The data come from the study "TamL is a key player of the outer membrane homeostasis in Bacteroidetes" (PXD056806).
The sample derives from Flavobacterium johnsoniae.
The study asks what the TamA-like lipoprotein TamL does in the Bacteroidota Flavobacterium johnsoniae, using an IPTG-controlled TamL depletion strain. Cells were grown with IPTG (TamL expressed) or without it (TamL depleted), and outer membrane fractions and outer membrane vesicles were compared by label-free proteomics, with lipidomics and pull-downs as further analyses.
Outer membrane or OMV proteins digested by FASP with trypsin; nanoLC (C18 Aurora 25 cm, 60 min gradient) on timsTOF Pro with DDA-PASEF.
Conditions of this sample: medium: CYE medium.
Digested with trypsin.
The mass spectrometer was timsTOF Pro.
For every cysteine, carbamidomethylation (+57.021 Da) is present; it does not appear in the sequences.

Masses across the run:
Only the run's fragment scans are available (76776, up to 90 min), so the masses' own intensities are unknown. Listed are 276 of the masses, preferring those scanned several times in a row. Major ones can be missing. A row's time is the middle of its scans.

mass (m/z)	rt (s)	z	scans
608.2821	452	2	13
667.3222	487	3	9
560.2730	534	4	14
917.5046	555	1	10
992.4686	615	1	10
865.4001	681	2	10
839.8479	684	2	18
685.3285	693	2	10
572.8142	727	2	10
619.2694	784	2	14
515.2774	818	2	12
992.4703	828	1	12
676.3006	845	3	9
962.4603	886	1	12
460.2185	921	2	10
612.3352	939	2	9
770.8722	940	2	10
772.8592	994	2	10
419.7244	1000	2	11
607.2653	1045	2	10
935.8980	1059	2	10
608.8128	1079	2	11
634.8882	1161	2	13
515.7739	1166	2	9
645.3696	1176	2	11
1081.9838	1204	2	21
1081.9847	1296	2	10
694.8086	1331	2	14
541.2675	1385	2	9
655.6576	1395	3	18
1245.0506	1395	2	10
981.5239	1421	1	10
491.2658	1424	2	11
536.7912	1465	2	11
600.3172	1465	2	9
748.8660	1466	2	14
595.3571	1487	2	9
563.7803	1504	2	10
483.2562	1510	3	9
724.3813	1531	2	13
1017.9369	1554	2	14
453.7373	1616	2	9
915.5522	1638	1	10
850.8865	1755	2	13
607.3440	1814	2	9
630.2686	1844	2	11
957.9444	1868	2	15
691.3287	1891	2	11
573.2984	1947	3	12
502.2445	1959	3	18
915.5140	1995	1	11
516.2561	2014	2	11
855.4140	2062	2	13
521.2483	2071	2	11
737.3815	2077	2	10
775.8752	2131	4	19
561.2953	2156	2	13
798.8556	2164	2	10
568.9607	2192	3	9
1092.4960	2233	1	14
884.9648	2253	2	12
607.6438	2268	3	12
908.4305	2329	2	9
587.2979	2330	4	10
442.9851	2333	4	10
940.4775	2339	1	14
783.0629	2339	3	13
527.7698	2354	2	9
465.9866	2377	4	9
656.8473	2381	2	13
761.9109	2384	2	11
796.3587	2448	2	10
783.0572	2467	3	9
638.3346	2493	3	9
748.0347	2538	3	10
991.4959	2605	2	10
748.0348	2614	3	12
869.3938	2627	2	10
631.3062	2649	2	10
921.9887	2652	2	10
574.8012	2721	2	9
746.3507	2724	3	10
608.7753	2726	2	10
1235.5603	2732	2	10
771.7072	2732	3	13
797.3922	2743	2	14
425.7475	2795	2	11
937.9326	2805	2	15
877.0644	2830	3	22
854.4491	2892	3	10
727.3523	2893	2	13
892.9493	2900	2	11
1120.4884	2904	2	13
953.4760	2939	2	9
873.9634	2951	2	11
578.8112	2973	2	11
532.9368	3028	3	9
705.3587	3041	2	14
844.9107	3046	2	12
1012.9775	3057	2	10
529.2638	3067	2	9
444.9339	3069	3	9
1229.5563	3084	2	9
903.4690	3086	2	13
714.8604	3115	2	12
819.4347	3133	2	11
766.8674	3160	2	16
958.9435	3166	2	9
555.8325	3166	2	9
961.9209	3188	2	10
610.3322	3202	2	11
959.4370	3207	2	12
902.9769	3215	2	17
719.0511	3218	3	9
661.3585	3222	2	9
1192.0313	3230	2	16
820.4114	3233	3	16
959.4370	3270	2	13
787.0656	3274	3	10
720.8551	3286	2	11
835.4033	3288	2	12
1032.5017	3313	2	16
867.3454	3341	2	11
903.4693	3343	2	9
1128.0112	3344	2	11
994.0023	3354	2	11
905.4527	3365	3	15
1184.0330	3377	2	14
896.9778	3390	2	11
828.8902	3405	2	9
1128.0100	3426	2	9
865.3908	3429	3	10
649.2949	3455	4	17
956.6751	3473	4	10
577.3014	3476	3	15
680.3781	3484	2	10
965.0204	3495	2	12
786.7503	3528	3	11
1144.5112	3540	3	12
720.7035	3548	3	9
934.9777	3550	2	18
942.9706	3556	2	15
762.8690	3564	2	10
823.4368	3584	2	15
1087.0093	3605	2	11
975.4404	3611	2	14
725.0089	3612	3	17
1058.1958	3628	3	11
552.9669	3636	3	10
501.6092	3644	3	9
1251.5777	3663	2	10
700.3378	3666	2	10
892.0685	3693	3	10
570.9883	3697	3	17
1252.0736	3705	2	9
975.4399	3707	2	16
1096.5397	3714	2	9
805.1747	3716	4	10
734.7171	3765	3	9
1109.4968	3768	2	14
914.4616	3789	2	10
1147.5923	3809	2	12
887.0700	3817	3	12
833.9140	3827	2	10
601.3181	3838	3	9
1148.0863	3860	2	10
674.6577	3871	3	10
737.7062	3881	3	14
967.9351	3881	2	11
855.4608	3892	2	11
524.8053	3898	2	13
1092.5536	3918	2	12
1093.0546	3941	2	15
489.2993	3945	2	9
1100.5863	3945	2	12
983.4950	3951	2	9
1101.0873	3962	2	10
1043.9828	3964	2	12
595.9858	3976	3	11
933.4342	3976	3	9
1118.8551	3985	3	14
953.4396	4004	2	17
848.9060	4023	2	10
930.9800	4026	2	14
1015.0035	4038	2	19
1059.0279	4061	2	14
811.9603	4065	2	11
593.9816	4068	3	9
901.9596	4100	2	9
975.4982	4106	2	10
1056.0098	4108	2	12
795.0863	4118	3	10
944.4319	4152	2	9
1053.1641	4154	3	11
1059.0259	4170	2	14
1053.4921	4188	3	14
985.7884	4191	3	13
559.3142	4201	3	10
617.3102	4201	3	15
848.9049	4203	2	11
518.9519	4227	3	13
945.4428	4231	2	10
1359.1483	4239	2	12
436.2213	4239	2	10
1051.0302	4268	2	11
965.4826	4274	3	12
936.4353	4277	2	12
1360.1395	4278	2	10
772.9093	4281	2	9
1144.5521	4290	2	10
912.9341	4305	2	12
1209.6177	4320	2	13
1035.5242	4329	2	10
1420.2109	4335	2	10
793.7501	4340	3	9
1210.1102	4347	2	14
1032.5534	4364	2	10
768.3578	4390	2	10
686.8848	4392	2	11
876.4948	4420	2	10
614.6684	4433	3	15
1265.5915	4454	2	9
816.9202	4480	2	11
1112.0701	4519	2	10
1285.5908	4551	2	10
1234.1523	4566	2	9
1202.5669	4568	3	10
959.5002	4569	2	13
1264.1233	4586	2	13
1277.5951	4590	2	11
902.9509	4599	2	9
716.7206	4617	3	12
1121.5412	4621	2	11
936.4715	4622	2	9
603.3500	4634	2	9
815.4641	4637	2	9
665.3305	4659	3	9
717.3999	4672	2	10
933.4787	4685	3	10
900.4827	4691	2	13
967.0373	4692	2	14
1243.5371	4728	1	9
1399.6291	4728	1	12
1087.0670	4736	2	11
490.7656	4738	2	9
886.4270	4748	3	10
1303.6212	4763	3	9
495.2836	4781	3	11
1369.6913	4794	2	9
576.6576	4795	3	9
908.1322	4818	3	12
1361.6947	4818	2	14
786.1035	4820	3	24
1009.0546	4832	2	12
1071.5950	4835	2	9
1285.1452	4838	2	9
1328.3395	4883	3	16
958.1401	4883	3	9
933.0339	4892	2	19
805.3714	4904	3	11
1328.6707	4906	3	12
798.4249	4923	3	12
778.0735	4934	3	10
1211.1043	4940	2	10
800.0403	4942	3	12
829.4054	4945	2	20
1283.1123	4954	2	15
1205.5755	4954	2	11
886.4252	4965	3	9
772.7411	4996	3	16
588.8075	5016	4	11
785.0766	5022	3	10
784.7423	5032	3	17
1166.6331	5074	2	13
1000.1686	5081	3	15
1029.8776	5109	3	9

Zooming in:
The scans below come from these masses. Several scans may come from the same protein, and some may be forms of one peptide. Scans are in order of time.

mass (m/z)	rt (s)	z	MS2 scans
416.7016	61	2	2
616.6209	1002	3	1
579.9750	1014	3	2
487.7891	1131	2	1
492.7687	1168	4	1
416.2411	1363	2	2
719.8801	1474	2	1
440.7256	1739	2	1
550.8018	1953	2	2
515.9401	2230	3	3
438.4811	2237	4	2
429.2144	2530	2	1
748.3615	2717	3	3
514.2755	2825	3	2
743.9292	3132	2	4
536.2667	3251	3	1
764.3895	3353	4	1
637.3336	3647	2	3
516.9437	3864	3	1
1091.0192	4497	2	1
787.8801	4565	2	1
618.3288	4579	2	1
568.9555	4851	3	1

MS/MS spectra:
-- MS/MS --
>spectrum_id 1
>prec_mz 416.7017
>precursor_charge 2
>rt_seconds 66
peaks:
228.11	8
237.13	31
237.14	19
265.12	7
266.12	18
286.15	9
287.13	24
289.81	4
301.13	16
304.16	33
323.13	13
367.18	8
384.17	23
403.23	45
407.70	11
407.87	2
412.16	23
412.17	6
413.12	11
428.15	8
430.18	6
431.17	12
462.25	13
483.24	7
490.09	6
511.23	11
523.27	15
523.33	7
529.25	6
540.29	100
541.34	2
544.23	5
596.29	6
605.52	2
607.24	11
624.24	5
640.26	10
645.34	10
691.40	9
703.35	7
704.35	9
Candidate peptides: no confident match

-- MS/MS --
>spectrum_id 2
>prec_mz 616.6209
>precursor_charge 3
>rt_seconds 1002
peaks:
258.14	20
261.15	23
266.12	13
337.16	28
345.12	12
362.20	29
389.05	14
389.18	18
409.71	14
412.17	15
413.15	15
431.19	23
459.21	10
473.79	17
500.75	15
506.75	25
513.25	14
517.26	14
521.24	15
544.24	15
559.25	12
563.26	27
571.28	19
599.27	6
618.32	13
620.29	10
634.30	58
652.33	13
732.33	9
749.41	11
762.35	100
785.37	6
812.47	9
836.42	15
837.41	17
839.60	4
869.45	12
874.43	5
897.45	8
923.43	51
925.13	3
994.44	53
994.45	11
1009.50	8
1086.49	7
Candidate peptides:
#1 RSFDGAQYSSGSGVSSQK	90%
Ion assignments: 258.14: y2-NH3, 362.20: y3, 409.71: y9-H2O^2+, 563.26: b5, 599.27: y12-NH3^2+, 634.30: b6, 762.35: b7, 836.42: y9, 923.43: y10, 994.44: b9-H2O, 1086.49: y11

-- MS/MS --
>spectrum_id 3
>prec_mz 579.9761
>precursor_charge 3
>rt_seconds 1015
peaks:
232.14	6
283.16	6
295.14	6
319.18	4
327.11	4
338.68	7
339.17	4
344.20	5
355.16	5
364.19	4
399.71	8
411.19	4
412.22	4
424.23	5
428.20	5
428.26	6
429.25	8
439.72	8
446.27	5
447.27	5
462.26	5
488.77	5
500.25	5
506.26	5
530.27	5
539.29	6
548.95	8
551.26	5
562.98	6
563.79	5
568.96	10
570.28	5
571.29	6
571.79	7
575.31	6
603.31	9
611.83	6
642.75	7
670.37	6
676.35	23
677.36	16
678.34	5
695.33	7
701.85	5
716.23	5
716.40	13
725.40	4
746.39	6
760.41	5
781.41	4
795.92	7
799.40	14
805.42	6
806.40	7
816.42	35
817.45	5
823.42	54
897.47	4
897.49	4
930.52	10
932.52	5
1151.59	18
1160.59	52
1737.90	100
Candidate peptides:
#1 SNSKVAGTAVFTEKNGK	99%
Ion assignments: 338.68: y6^2+, 364.19: b8-H2O^2+, 399.71: b9-H2O^2+, 412.22: y7^2+, 428.26: y4-H2O, 429.25: y4-NH3, 446.27: y4, 506.26: internal FTEK, 539.29: y10-NH3^2+, 570.28: b6-NH3, 575.31: y5, 603.31: y12-NH3^2+, 611.83: y12^2+, 676.35: y6, 716.40: y14-H2O^2+, 725.40: y14^2+, 760.41: y15-NH3^2+, 799.40: b9-NH3, 805.42: y7-H2O, 806.40: y7-NH3, 816.42: b9, 823.42: y7, 897.49: b10-H2O, 1151.59: y11, 1737.90: p

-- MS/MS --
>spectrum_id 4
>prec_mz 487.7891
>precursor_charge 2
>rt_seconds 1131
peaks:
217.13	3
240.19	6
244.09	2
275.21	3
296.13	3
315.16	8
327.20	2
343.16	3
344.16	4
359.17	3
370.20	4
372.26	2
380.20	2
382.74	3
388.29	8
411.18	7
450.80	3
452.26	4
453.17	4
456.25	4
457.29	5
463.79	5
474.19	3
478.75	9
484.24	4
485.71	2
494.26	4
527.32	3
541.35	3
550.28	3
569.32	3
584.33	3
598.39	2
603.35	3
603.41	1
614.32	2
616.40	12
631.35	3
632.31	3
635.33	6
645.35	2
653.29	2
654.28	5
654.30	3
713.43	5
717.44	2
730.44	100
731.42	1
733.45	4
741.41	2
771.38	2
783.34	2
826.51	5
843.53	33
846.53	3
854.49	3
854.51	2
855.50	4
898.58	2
Candidate peptides:
#1 MINEVIKK	99%
Ion assignments: 217.13: a2, 275.21: y2, 359.17: b3, 388.29: y3, 598.39: y5-H2O, 616.40: y5, 713.43: y6-NH3, 730.44: y6, 826.51: y7-NH3, 843.53: y7

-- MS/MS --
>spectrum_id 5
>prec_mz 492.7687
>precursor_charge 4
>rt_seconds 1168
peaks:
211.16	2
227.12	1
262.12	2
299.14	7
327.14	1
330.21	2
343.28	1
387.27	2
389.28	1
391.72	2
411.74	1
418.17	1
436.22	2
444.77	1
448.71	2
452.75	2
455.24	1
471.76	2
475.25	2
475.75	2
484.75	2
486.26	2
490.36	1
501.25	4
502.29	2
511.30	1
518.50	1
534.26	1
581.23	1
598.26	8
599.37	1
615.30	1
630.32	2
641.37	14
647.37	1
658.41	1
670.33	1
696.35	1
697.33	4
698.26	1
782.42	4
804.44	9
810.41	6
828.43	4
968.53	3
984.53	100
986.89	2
Candidate peptides: unassigned

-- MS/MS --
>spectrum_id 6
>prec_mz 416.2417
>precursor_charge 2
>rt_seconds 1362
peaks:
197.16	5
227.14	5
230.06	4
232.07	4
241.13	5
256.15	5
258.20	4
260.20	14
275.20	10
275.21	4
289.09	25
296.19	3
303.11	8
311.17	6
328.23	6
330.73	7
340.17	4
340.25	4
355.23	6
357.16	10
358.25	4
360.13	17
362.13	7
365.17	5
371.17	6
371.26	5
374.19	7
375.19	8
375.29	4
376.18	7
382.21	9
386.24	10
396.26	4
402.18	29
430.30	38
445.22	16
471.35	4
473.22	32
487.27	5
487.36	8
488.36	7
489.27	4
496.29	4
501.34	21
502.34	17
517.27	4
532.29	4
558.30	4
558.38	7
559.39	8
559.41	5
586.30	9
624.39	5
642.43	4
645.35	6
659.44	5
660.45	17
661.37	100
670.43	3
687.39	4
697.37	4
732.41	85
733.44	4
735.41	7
Candidate peptides:
#1 VACAGIIK	99%
Ion assignments: 232.07: internal AC, 260.20: y2, 289.09: internal CAG, 303.11: internal ACA, 355.23: internal AGII, 360.13: internal ACAG, 374.19: a4, 402.18: b4, 430.30: y4, 501.34: y5, 661.37: y6, 732.41: y7

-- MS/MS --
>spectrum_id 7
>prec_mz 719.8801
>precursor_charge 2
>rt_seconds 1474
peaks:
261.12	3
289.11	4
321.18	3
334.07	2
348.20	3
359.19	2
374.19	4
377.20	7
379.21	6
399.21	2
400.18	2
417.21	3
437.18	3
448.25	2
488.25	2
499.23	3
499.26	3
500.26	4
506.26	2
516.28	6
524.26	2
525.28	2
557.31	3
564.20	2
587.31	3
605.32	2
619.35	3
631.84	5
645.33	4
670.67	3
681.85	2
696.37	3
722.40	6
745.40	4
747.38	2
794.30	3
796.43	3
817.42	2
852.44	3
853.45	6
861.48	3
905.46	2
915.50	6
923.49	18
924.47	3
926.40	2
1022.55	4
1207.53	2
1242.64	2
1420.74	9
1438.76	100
Relative to scan 3, this peptide measures about 299.16 Da lighter. Moved by the same mass: that scan's y6 to 377.20 (y3 here), y7 to 524.26 (y4 here), y11 to 852.44 (y8 here).
Candidate peptides:
#1 SNSKVAGTAVFTEK	99%
Ion assignments: 261.12: a3, 289.11: b3, 348.20: internal VFT, 359.19: y3-H2O, 377.20: y3, 399.21: b4-H2O, 400.18: b4-NH3, 417.21: b4, 499.26: b5-NH3, 506.26: y4-H2O, 516.28: b5, 524.26: y4, 587.31: b6, 605.32: y5-H2O, 619.35: y12^2+, 745.40: b8, 852.44: y8, 905.46: y9-H2O, 915.50: b10, 923.49: y9, 1022.55: y10, 1438.76: p

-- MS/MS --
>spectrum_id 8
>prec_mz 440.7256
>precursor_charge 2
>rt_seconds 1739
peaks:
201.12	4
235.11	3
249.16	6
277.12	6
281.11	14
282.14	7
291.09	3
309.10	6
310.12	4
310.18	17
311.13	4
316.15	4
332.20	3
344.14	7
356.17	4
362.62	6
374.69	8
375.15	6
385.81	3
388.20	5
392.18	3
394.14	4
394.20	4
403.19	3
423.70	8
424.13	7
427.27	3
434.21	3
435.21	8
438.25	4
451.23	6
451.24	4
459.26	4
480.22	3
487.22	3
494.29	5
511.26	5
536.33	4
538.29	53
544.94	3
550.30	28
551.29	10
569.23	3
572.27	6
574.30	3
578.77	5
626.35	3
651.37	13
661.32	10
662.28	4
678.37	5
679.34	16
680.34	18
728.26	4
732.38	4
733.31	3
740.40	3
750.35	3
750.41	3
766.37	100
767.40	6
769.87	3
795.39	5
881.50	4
Candidate peptides: no confident match

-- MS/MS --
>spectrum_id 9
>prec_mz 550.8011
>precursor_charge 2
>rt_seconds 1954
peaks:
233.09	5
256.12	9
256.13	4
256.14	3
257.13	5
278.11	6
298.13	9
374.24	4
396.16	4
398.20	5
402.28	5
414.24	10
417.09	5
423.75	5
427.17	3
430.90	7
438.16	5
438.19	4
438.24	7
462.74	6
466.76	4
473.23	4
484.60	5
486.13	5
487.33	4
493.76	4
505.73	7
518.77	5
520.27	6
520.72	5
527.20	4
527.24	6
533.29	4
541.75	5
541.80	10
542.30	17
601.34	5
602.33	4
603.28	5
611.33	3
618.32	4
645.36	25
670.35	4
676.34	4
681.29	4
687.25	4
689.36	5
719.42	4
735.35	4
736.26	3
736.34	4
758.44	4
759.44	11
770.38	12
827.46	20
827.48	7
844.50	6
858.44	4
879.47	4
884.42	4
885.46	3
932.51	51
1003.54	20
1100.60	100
Candidate peptides:
#1 PASSINEAIAK	99%
Ion assignments: 256.13: b3, 402.28: y4, 414.24: y8-H2O^2+, 438.24: b5-H2O, 466.76: y9^2+, 493.76: y10-NH3^2+, 541.80: p-H2O^2+, 542.30: p-NH3^2+, 645.36: y6, 758.44: y7, 770.38: b8, 827.46: y8-H2O, 932.51: y9, 1003.54: y10, 1100.60: p

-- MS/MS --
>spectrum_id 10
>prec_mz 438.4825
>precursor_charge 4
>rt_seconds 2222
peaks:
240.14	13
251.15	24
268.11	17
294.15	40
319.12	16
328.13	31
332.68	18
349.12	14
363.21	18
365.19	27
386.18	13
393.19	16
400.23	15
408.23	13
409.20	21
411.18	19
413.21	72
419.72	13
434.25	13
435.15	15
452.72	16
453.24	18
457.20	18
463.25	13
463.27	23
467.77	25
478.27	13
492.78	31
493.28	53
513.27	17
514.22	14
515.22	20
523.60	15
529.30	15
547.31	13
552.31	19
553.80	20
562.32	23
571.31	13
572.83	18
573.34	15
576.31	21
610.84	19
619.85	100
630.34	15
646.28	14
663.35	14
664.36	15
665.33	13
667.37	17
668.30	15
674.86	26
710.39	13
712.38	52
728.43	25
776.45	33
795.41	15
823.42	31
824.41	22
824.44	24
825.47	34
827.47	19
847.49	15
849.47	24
Candidate peptides:
#1 MTGLE[-18.0106]PGVHAIHIHEK	30%
#2 MT[-18.0106]GLEPGVHAIHIHEK	10%
The site of the modification is ambiguous.
Ion assignments (top candidate): 413.21: y3, 452.72: b9^2+, 492.78: y8^2+, 610.84: y11-NH3^2+, 663.35: y5, 668.30: b7, 674.86: y12^2+, 776.45: y6, 847.49: y7

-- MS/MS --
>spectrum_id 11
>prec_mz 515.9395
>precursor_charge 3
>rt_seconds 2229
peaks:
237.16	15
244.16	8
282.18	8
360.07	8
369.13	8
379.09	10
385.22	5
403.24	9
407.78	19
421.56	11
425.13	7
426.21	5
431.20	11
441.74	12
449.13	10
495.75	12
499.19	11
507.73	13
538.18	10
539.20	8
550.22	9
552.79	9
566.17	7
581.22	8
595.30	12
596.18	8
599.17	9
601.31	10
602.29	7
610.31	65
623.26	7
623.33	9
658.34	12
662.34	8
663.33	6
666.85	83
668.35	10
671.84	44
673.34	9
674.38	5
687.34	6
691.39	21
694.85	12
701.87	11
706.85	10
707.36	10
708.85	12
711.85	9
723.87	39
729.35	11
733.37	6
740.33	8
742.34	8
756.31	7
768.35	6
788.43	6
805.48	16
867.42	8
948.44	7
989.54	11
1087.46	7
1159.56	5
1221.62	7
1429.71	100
Candidate peptides:
#1 VNIDDNALYRQPK	99%
Ion assignments: 244.16: y2, 552.79: y9^2+, 601.31: y10-H2O^2+, 610.31: y10^2+, 658.34: y11-NH3^2+, 666.85: y11^2+, 691.39: y5, 723.87: y12^2+, 742.34: b7, 989.54: y8, 1429.71: y12-NH3

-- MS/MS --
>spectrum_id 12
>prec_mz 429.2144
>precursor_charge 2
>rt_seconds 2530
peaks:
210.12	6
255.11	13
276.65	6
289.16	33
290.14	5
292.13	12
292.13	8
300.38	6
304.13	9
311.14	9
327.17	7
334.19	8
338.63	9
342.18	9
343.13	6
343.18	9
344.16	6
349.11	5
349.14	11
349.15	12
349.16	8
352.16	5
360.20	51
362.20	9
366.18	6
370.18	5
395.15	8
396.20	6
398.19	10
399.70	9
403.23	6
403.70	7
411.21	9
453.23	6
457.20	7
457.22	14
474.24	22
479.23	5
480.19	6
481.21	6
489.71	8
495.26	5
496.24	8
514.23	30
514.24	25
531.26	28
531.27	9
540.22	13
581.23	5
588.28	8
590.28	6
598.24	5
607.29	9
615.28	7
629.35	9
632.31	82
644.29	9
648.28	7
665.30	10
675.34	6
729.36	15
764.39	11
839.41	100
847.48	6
Candidate peptides:
#1 QPTGNAGGR	99%
Ion assignments: 289.16: y3, 327.17: b3, 343.18: y4-NH3, 344.16: internal TGNA, 360.20: y4, 366.18: b4-H2O, 457.22: y5-NH3, 474.24: y5, 481.21: b5-NH3, 514.24: y6-NH3, 531.26: y6, 615.28: y7-NH3, 632.31: y7, 665.30: b8-H2O, 729.36: y8

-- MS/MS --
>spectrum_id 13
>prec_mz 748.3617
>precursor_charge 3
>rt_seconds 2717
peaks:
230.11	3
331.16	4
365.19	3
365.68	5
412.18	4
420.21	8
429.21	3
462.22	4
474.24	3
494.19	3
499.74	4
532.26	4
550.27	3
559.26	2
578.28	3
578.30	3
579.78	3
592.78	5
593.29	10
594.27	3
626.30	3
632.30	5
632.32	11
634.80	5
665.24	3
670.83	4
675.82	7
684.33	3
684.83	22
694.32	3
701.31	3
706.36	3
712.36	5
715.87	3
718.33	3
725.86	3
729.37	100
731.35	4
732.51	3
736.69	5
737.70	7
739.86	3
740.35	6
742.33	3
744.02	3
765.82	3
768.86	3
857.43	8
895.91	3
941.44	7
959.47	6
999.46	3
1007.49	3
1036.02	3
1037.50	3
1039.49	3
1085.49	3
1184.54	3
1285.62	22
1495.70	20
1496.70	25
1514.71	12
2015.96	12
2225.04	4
Against scan 12, the neutral mass is about 1385.65 Da heavier. Recurring here: scan 12's y5, y7 and y8.
Candidate peptides:
#1 GLIVHQ[+0.9840]GTDDFTTQPTGNAGGR	80%
Ion assignments: 331.16: internal TTQ, 365.19: y8^2+, 420.21: y9-H2O^2+, 429.21: y9^2+, 474.24: y5, 592.78: b11^2+, 632.32: y7, 634.80: b12-NH3^2+, 684.83: b13-H2O^2+, 729.37: y8, 857.43: y9, 941.44: y10-NH3, 1037.50: b10, 1184.54: b11, 1285.62: b12, 1496.70: b14-H2O, 1514.71: b14

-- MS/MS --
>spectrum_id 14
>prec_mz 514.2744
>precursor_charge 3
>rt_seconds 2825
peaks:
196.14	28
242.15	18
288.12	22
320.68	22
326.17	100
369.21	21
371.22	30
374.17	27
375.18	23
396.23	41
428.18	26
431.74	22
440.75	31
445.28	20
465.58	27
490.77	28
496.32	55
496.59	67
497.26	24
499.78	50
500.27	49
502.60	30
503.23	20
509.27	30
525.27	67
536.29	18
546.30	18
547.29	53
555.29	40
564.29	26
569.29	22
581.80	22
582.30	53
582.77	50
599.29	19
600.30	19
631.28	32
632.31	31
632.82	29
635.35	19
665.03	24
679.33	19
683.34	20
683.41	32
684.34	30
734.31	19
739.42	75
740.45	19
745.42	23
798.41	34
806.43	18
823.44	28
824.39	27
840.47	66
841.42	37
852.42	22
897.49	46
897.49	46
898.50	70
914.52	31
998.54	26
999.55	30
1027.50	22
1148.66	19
Candidate peptides:
#1 QLTAETGTGWHVIK	99%
Ion assignments: 242.15: b2, 288.12: internal ETG, 326.17: b3-NH3, 396.23: b4-H2O, 490.77: y9-H2O^2+, 496.32: y4, 499.78: y9^2+, 525.27: b5-H2O, 555.29: y10-H2O^2+, 564.29: y10^2+, 582.77: b11-H2O^2+, 632.31: b12-H2O^2+, 683.34: b7-H2O, 739.42: y6, 823.44: y7-NH3, 840.47: y7, 841.42: b9-H2O, 897.49: y8, 998.54: y9, 999.55: y9 isotope, 1027.50: b10-H2O

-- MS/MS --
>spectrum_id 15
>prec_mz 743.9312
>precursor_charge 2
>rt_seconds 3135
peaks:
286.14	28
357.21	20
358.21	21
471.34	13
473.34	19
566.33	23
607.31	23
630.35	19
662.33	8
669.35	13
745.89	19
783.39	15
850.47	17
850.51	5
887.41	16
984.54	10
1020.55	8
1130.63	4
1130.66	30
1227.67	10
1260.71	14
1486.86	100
Candidate peptides: no reliable match

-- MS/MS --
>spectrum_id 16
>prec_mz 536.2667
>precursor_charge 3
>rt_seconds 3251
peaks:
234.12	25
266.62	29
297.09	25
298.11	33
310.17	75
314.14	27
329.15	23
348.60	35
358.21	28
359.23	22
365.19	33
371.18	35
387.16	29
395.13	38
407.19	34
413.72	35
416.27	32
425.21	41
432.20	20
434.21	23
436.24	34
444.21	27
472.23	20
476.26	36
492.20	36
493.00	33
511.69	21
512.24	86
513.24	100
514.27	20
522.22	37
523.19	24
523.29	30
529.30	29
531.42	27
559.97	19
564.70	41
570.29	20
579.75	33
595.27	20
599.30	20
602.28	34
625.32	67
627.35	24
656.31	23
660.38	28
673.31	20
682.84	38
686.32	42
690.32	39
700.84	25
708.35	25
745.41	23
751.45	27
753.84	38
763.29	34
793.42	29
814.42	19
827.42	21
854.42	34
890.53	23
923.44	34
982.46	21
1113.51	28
Candidate peptides:
#1 INIHNDFQLSDYK	99%
Ion assignments: 310.17: y2, 407.19: y3-H2O, 425.21: y3, 512.24: y4, 625.32: y5, 690.32: y11^2+, 854.42: b7, 982.46: b8

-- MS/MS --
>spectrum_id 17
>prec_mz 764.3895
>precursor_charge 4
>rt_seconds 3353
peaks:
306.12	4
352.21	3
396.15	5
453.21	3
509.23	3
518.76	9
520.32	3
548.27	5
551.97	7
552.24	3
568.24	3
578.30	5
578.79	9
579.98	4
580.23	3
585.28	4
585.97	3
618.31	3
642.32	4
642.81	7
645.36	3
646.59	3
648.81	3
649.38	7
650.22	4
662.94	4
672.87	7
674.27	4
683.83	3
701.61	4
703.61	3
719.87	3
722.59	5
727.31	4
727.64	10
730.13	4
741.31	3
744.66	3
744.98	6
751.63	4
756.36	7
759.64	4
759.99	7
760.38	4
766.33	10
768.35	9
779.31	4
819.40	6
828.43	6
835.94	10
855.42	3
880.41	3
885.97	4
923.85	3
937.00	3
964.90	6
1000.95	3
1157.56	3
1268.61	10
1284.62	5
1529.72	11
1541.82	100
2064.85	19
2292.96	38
Candidate peptides:
#1 GLIVHQGTDDFTTQPTGNAGGRVACAGIIK	60%
Ion assignments: 518.76: b10^2+, 520.32: b5, 642.81: b12^2+, 885.97: y18^2+, 1268.61: b25-H2O^2+, 1284.62: b12, 1541.82: y16

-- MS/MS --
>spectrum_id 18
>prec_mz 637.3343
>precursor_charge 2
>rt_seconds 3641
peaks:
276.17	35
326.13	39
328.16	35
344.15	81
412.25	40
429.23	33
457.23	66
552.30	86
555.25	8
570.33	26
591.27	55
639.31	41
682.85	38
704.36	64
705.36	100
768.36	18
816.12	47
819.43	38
Candidate peptides:
#1 EVDLILAEDTR	99%
Ion assignments: 276.17: y2, 326.13: b3-H2O, 344.15: b3, 429.23: a4, 457.23: b4, 552.30: b5-H2O, 591.27: y5, 704.36: y6

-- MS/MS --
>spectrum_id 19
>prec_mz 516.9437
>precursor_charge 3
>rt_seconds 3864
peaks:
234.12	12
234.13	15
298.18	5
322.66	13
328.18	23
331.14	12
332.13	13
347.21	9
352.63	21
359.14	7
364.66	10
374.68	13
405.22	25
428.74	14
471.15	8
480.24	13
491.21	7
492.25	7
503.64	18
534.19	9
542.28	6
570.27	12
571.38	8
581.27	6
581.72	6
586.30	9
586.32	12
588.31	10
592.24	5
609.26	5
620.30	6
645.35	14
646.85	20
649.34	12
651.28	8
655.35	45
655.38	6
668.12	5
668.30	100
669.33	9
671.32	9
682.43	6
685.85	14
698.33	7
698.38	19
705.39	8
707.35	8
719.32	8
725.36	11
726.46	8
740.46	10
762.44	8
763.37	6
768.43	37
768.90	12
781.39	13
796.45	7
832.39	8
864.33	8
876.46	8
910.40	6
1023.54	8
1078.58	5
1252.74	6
Candidate peptides:
#1 LHLYQILSNEYR	90%
Ion assignments: 234.12: y3^2+, 328.18: b5^2+, 405.22: internal LYQ, 581.27: y4, 651.28: y5-NH3, 655.35: b5, 668.30: y5, 763.37: y6-H2O, 768.43: b6, 781.39: y6, 876.46: y7-H2O

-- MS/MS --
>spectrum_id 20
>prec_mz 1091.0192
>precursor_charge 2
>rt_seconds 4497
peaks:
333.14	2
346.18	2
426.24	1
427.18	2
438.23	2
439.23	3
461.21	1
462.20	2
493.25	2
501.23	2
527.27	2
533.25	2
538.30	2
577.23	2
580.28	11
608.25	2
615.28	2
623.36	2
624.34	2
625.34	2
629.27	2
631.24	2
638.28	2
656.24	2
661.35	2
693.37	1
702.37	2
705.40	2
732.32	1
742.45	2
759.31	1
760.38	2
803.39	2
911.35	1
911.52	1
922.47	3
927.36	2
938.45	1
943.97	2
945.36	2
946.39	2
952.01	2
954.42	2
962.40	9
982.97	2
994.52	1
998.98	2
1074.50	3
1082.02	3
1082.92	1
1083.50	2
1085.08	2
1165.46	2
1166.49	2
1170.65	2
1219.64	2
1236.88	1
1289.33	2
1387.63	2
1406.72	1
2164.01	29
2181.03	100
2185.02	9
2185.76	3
Candidate peptides:
#1 QWFGQEDAPSLQTLSFNGR	90%
Ion assignments: 346.18: y3, 493.25: y4, 501.23: b4-H2O, 580.28: y5, 693.37: y6, 759.31: b6-NH3, 922.47: y8, 962.40: b8, 1082.02: p-H2O^2+, 1219.64: y11, 1387.63: b12, 2181.03: p

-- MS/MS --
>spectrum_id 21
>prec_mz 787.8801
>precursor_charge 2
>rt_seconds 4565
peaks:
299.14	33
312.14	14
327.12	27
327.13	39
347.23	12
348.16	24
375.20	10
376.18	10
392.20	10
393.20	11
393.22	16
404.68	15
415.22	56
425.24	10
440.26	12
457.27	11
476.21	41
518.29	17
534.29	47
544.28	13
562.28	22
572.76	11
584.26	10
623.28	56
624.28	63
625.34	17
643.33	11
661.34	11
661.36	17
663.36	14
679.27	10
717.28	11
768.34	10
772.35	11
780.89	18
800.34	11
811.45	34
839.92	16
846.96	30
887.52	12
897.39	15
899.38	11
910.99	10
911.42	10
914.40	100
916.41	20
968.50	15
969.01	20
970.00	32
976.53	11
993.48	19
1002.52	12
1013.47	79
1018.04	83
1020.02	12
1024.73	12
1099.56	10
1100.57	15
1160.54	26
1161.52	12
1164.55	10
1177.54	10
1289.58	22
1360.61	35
Candidate peptides:
#1 TLAEFVQYFGEDR	99%
Ion assignments: 348.16: internal AEF, 375.20: internal FVQ, 415.22: b4, 476.21: y4, 534.29: a5, 544.28: b5-H2O, 562.28: b5, 623.28: y5, 661.36: b6, 768.34: y6-H2O, 914.40: y7, 1013.47: y8, 1099.56: b9, 1160.54: y9, 1289.58: y10, 1360.61: y11

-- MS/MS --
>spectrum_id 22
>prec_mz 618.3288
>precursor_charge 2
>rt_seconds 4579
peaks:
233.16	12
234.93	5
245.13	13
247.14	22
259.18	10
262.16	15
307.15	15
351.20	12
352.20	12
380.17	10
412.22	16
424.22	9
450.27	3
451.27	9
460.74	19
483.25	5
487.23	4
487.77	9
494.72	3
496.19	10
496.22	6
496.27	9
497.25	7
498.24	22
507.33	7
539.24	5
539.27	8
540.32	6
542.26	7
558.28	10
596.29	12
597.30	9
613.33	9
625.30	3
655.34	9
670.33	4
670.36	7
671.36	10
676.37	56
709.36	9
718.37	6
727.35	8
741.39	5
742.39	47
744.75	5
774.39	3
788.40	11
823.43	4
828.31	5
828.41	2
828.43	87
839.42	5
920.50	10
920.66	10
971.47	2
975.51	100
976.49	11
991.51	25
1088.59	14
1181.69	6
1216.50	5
Candidate peptides:
#1 FLFSAGYVFGK	99%
Ion assignments: 233.16: a2, 351.20: y3, 450.27: y4, 613.33: y5, 670.36: y6, 741.39: y7, 828.43: y8, 975.51: y9, 1088.59: y10

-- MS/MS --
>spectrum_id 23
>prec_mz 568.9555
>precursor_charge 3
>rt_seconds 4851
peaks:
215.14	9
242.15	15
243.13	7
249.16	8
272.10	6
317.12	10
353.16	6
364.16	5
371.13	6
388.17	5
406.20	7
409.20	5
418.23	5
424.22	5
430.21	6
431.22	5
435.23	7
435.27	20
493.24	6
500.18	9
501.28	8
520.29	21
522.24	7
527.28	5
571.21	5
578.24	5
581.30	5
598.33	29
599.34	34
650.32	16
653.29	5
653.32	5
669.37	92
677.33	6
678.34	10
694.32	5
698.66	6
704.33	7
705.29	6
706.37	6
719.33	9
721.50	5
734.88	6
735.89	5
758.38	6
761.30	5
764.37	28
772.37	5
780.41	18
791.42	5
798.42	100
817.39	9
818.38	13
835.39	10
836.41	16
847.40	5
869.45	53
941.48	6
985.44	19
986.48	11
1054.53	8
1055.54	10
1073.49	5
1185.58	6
Candidate peptides: unidentified
Some peaks fit a peptide that may have been co-isolated: EIYLMNAAEAYFLR/3 at m/z 568.62, with 406.20: b3, 435.27: y3, 598.33: y4, 669.37: y5, 764.37: b6, 798.42: y6, 869.45: y7, 1054.53: y9, 1185.58: y10

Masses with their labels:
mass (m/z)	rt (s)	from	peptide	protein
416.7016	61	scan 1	not assigned	-
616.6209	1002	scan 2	RSFDGAQYSSGSGVSSQK	Type IX secretion system membrane protein PorP/SprF (A5FJB8)
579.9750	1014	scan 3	SNSKVAGTAVFTEKNGK	Superoxide dismutase [Cu-Zn] (A0A1M6XA51)
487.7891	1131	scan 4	MINEVIKK	DUF4199 domain-containing protein (A0A1M5KIG0)
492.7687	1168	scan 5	not assigned	-
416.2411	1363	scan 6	VACAGIIK	Superoxide dismutase [Cu-Zn] (A0A1M6XA51)
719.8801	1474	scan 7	SNSKVAGTAVFTEK	Superoxide dismutase [Cu-Zn] (A0A1M6XA51)
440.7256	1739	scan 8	not assigned	-
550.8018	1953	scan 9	PASSINEAIAK	DUF4199 domain-containing protein (A0A1M5KIG0)
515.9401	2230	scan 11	VNIDDNALYRQPK	sucC
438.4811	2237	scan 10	MTGLE[-18.0106]PGVHAIHIHEK (only a guess)	Superoxide dismutase [Cu-Zn] (A0A1M6XA51), if the peptide is right
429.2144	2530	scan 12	QPTGNAGGR	Superoxide dismutase [Cu-Zn] (A0A1M6XA51)
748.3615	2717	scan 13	GLIVHQ[+0.9840]GTDDFTTQPTGNAGGR (uncertain)	Superoxide dismutase [Cu-Zn] (A0A1M6XA51), if the peptide is right
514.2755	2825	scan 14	QLTAETGTGWHVIK	sucC
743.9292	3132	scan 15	not assigned	-
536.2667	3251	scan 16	INIHNDFQLSDYK	ctaA
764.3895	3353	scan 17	GLIVHQGTDDFTTQPTGNAGGRVACAGIIK (uncertain)	Superoxide dismutase [Cu-Zn] (A0A1M6XA51), if the peptide is right
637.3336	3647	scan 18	EVDLILAEDTR	rsmI
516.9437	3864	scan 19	LHLYQILSNEYR	UDP-N-acetylmuramyl pentapeptide phosphotransferase/UDP-N-acetylglucosamine-1-phosphate transferase (A5FN51)
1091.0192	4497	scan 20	QWFGQEDAPSLQTLSFNGR	Type IX secretion system membrane protein PorP/SprF (A5FJB8)
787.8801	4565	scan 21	TLAEFVQYFGEDR	rsmI
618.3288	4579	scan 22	FLFSAGYVFGK	Type IX secretion system membrane protein PorP/SprF (A5FJB8)
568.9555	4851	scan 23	not assigned	-

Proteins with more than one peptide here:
- Scans 2, 20 and 22: 3 peptides of Type IX secretion system membrane protein PorP/SprF (Fjoh_1677, A5FJB8). These scans cover residues 58-76, 197-207 and 253-270 of its 329 residues.
- Scans 3, 6, 7 and 12: 4 peptides of Superoxide dismutase [Cu-Zn] (SAMN05444388_102317, A0A1M6XA51). These scans cover residues 38-54 and 159-175 of its 175 residues. Scans 10, 13 and 17 may belong here too.
- Scans 4 and 9: 2 peptides of DUF4199 domain-containing protein (SAMN05444388_10391, A0A1M5KIG0). These scans cover residues 1-8 and 125-135 of its 176 residues.
- Scans 11 and 14: 2 peptides of Succinate--CoA ligase [ADP-forming] subunit beta (sucC, A5FHX8). These scans cover residues 37-50 and 225-237 of its 397 residues.
- Scans 18 and 21: 2 peptides of Ribosomal RNA small subunit methyltransferase I (rsmI, A0A1M5TFI6). These scans cover residues 27-37 and 167-179 of its 239 residues.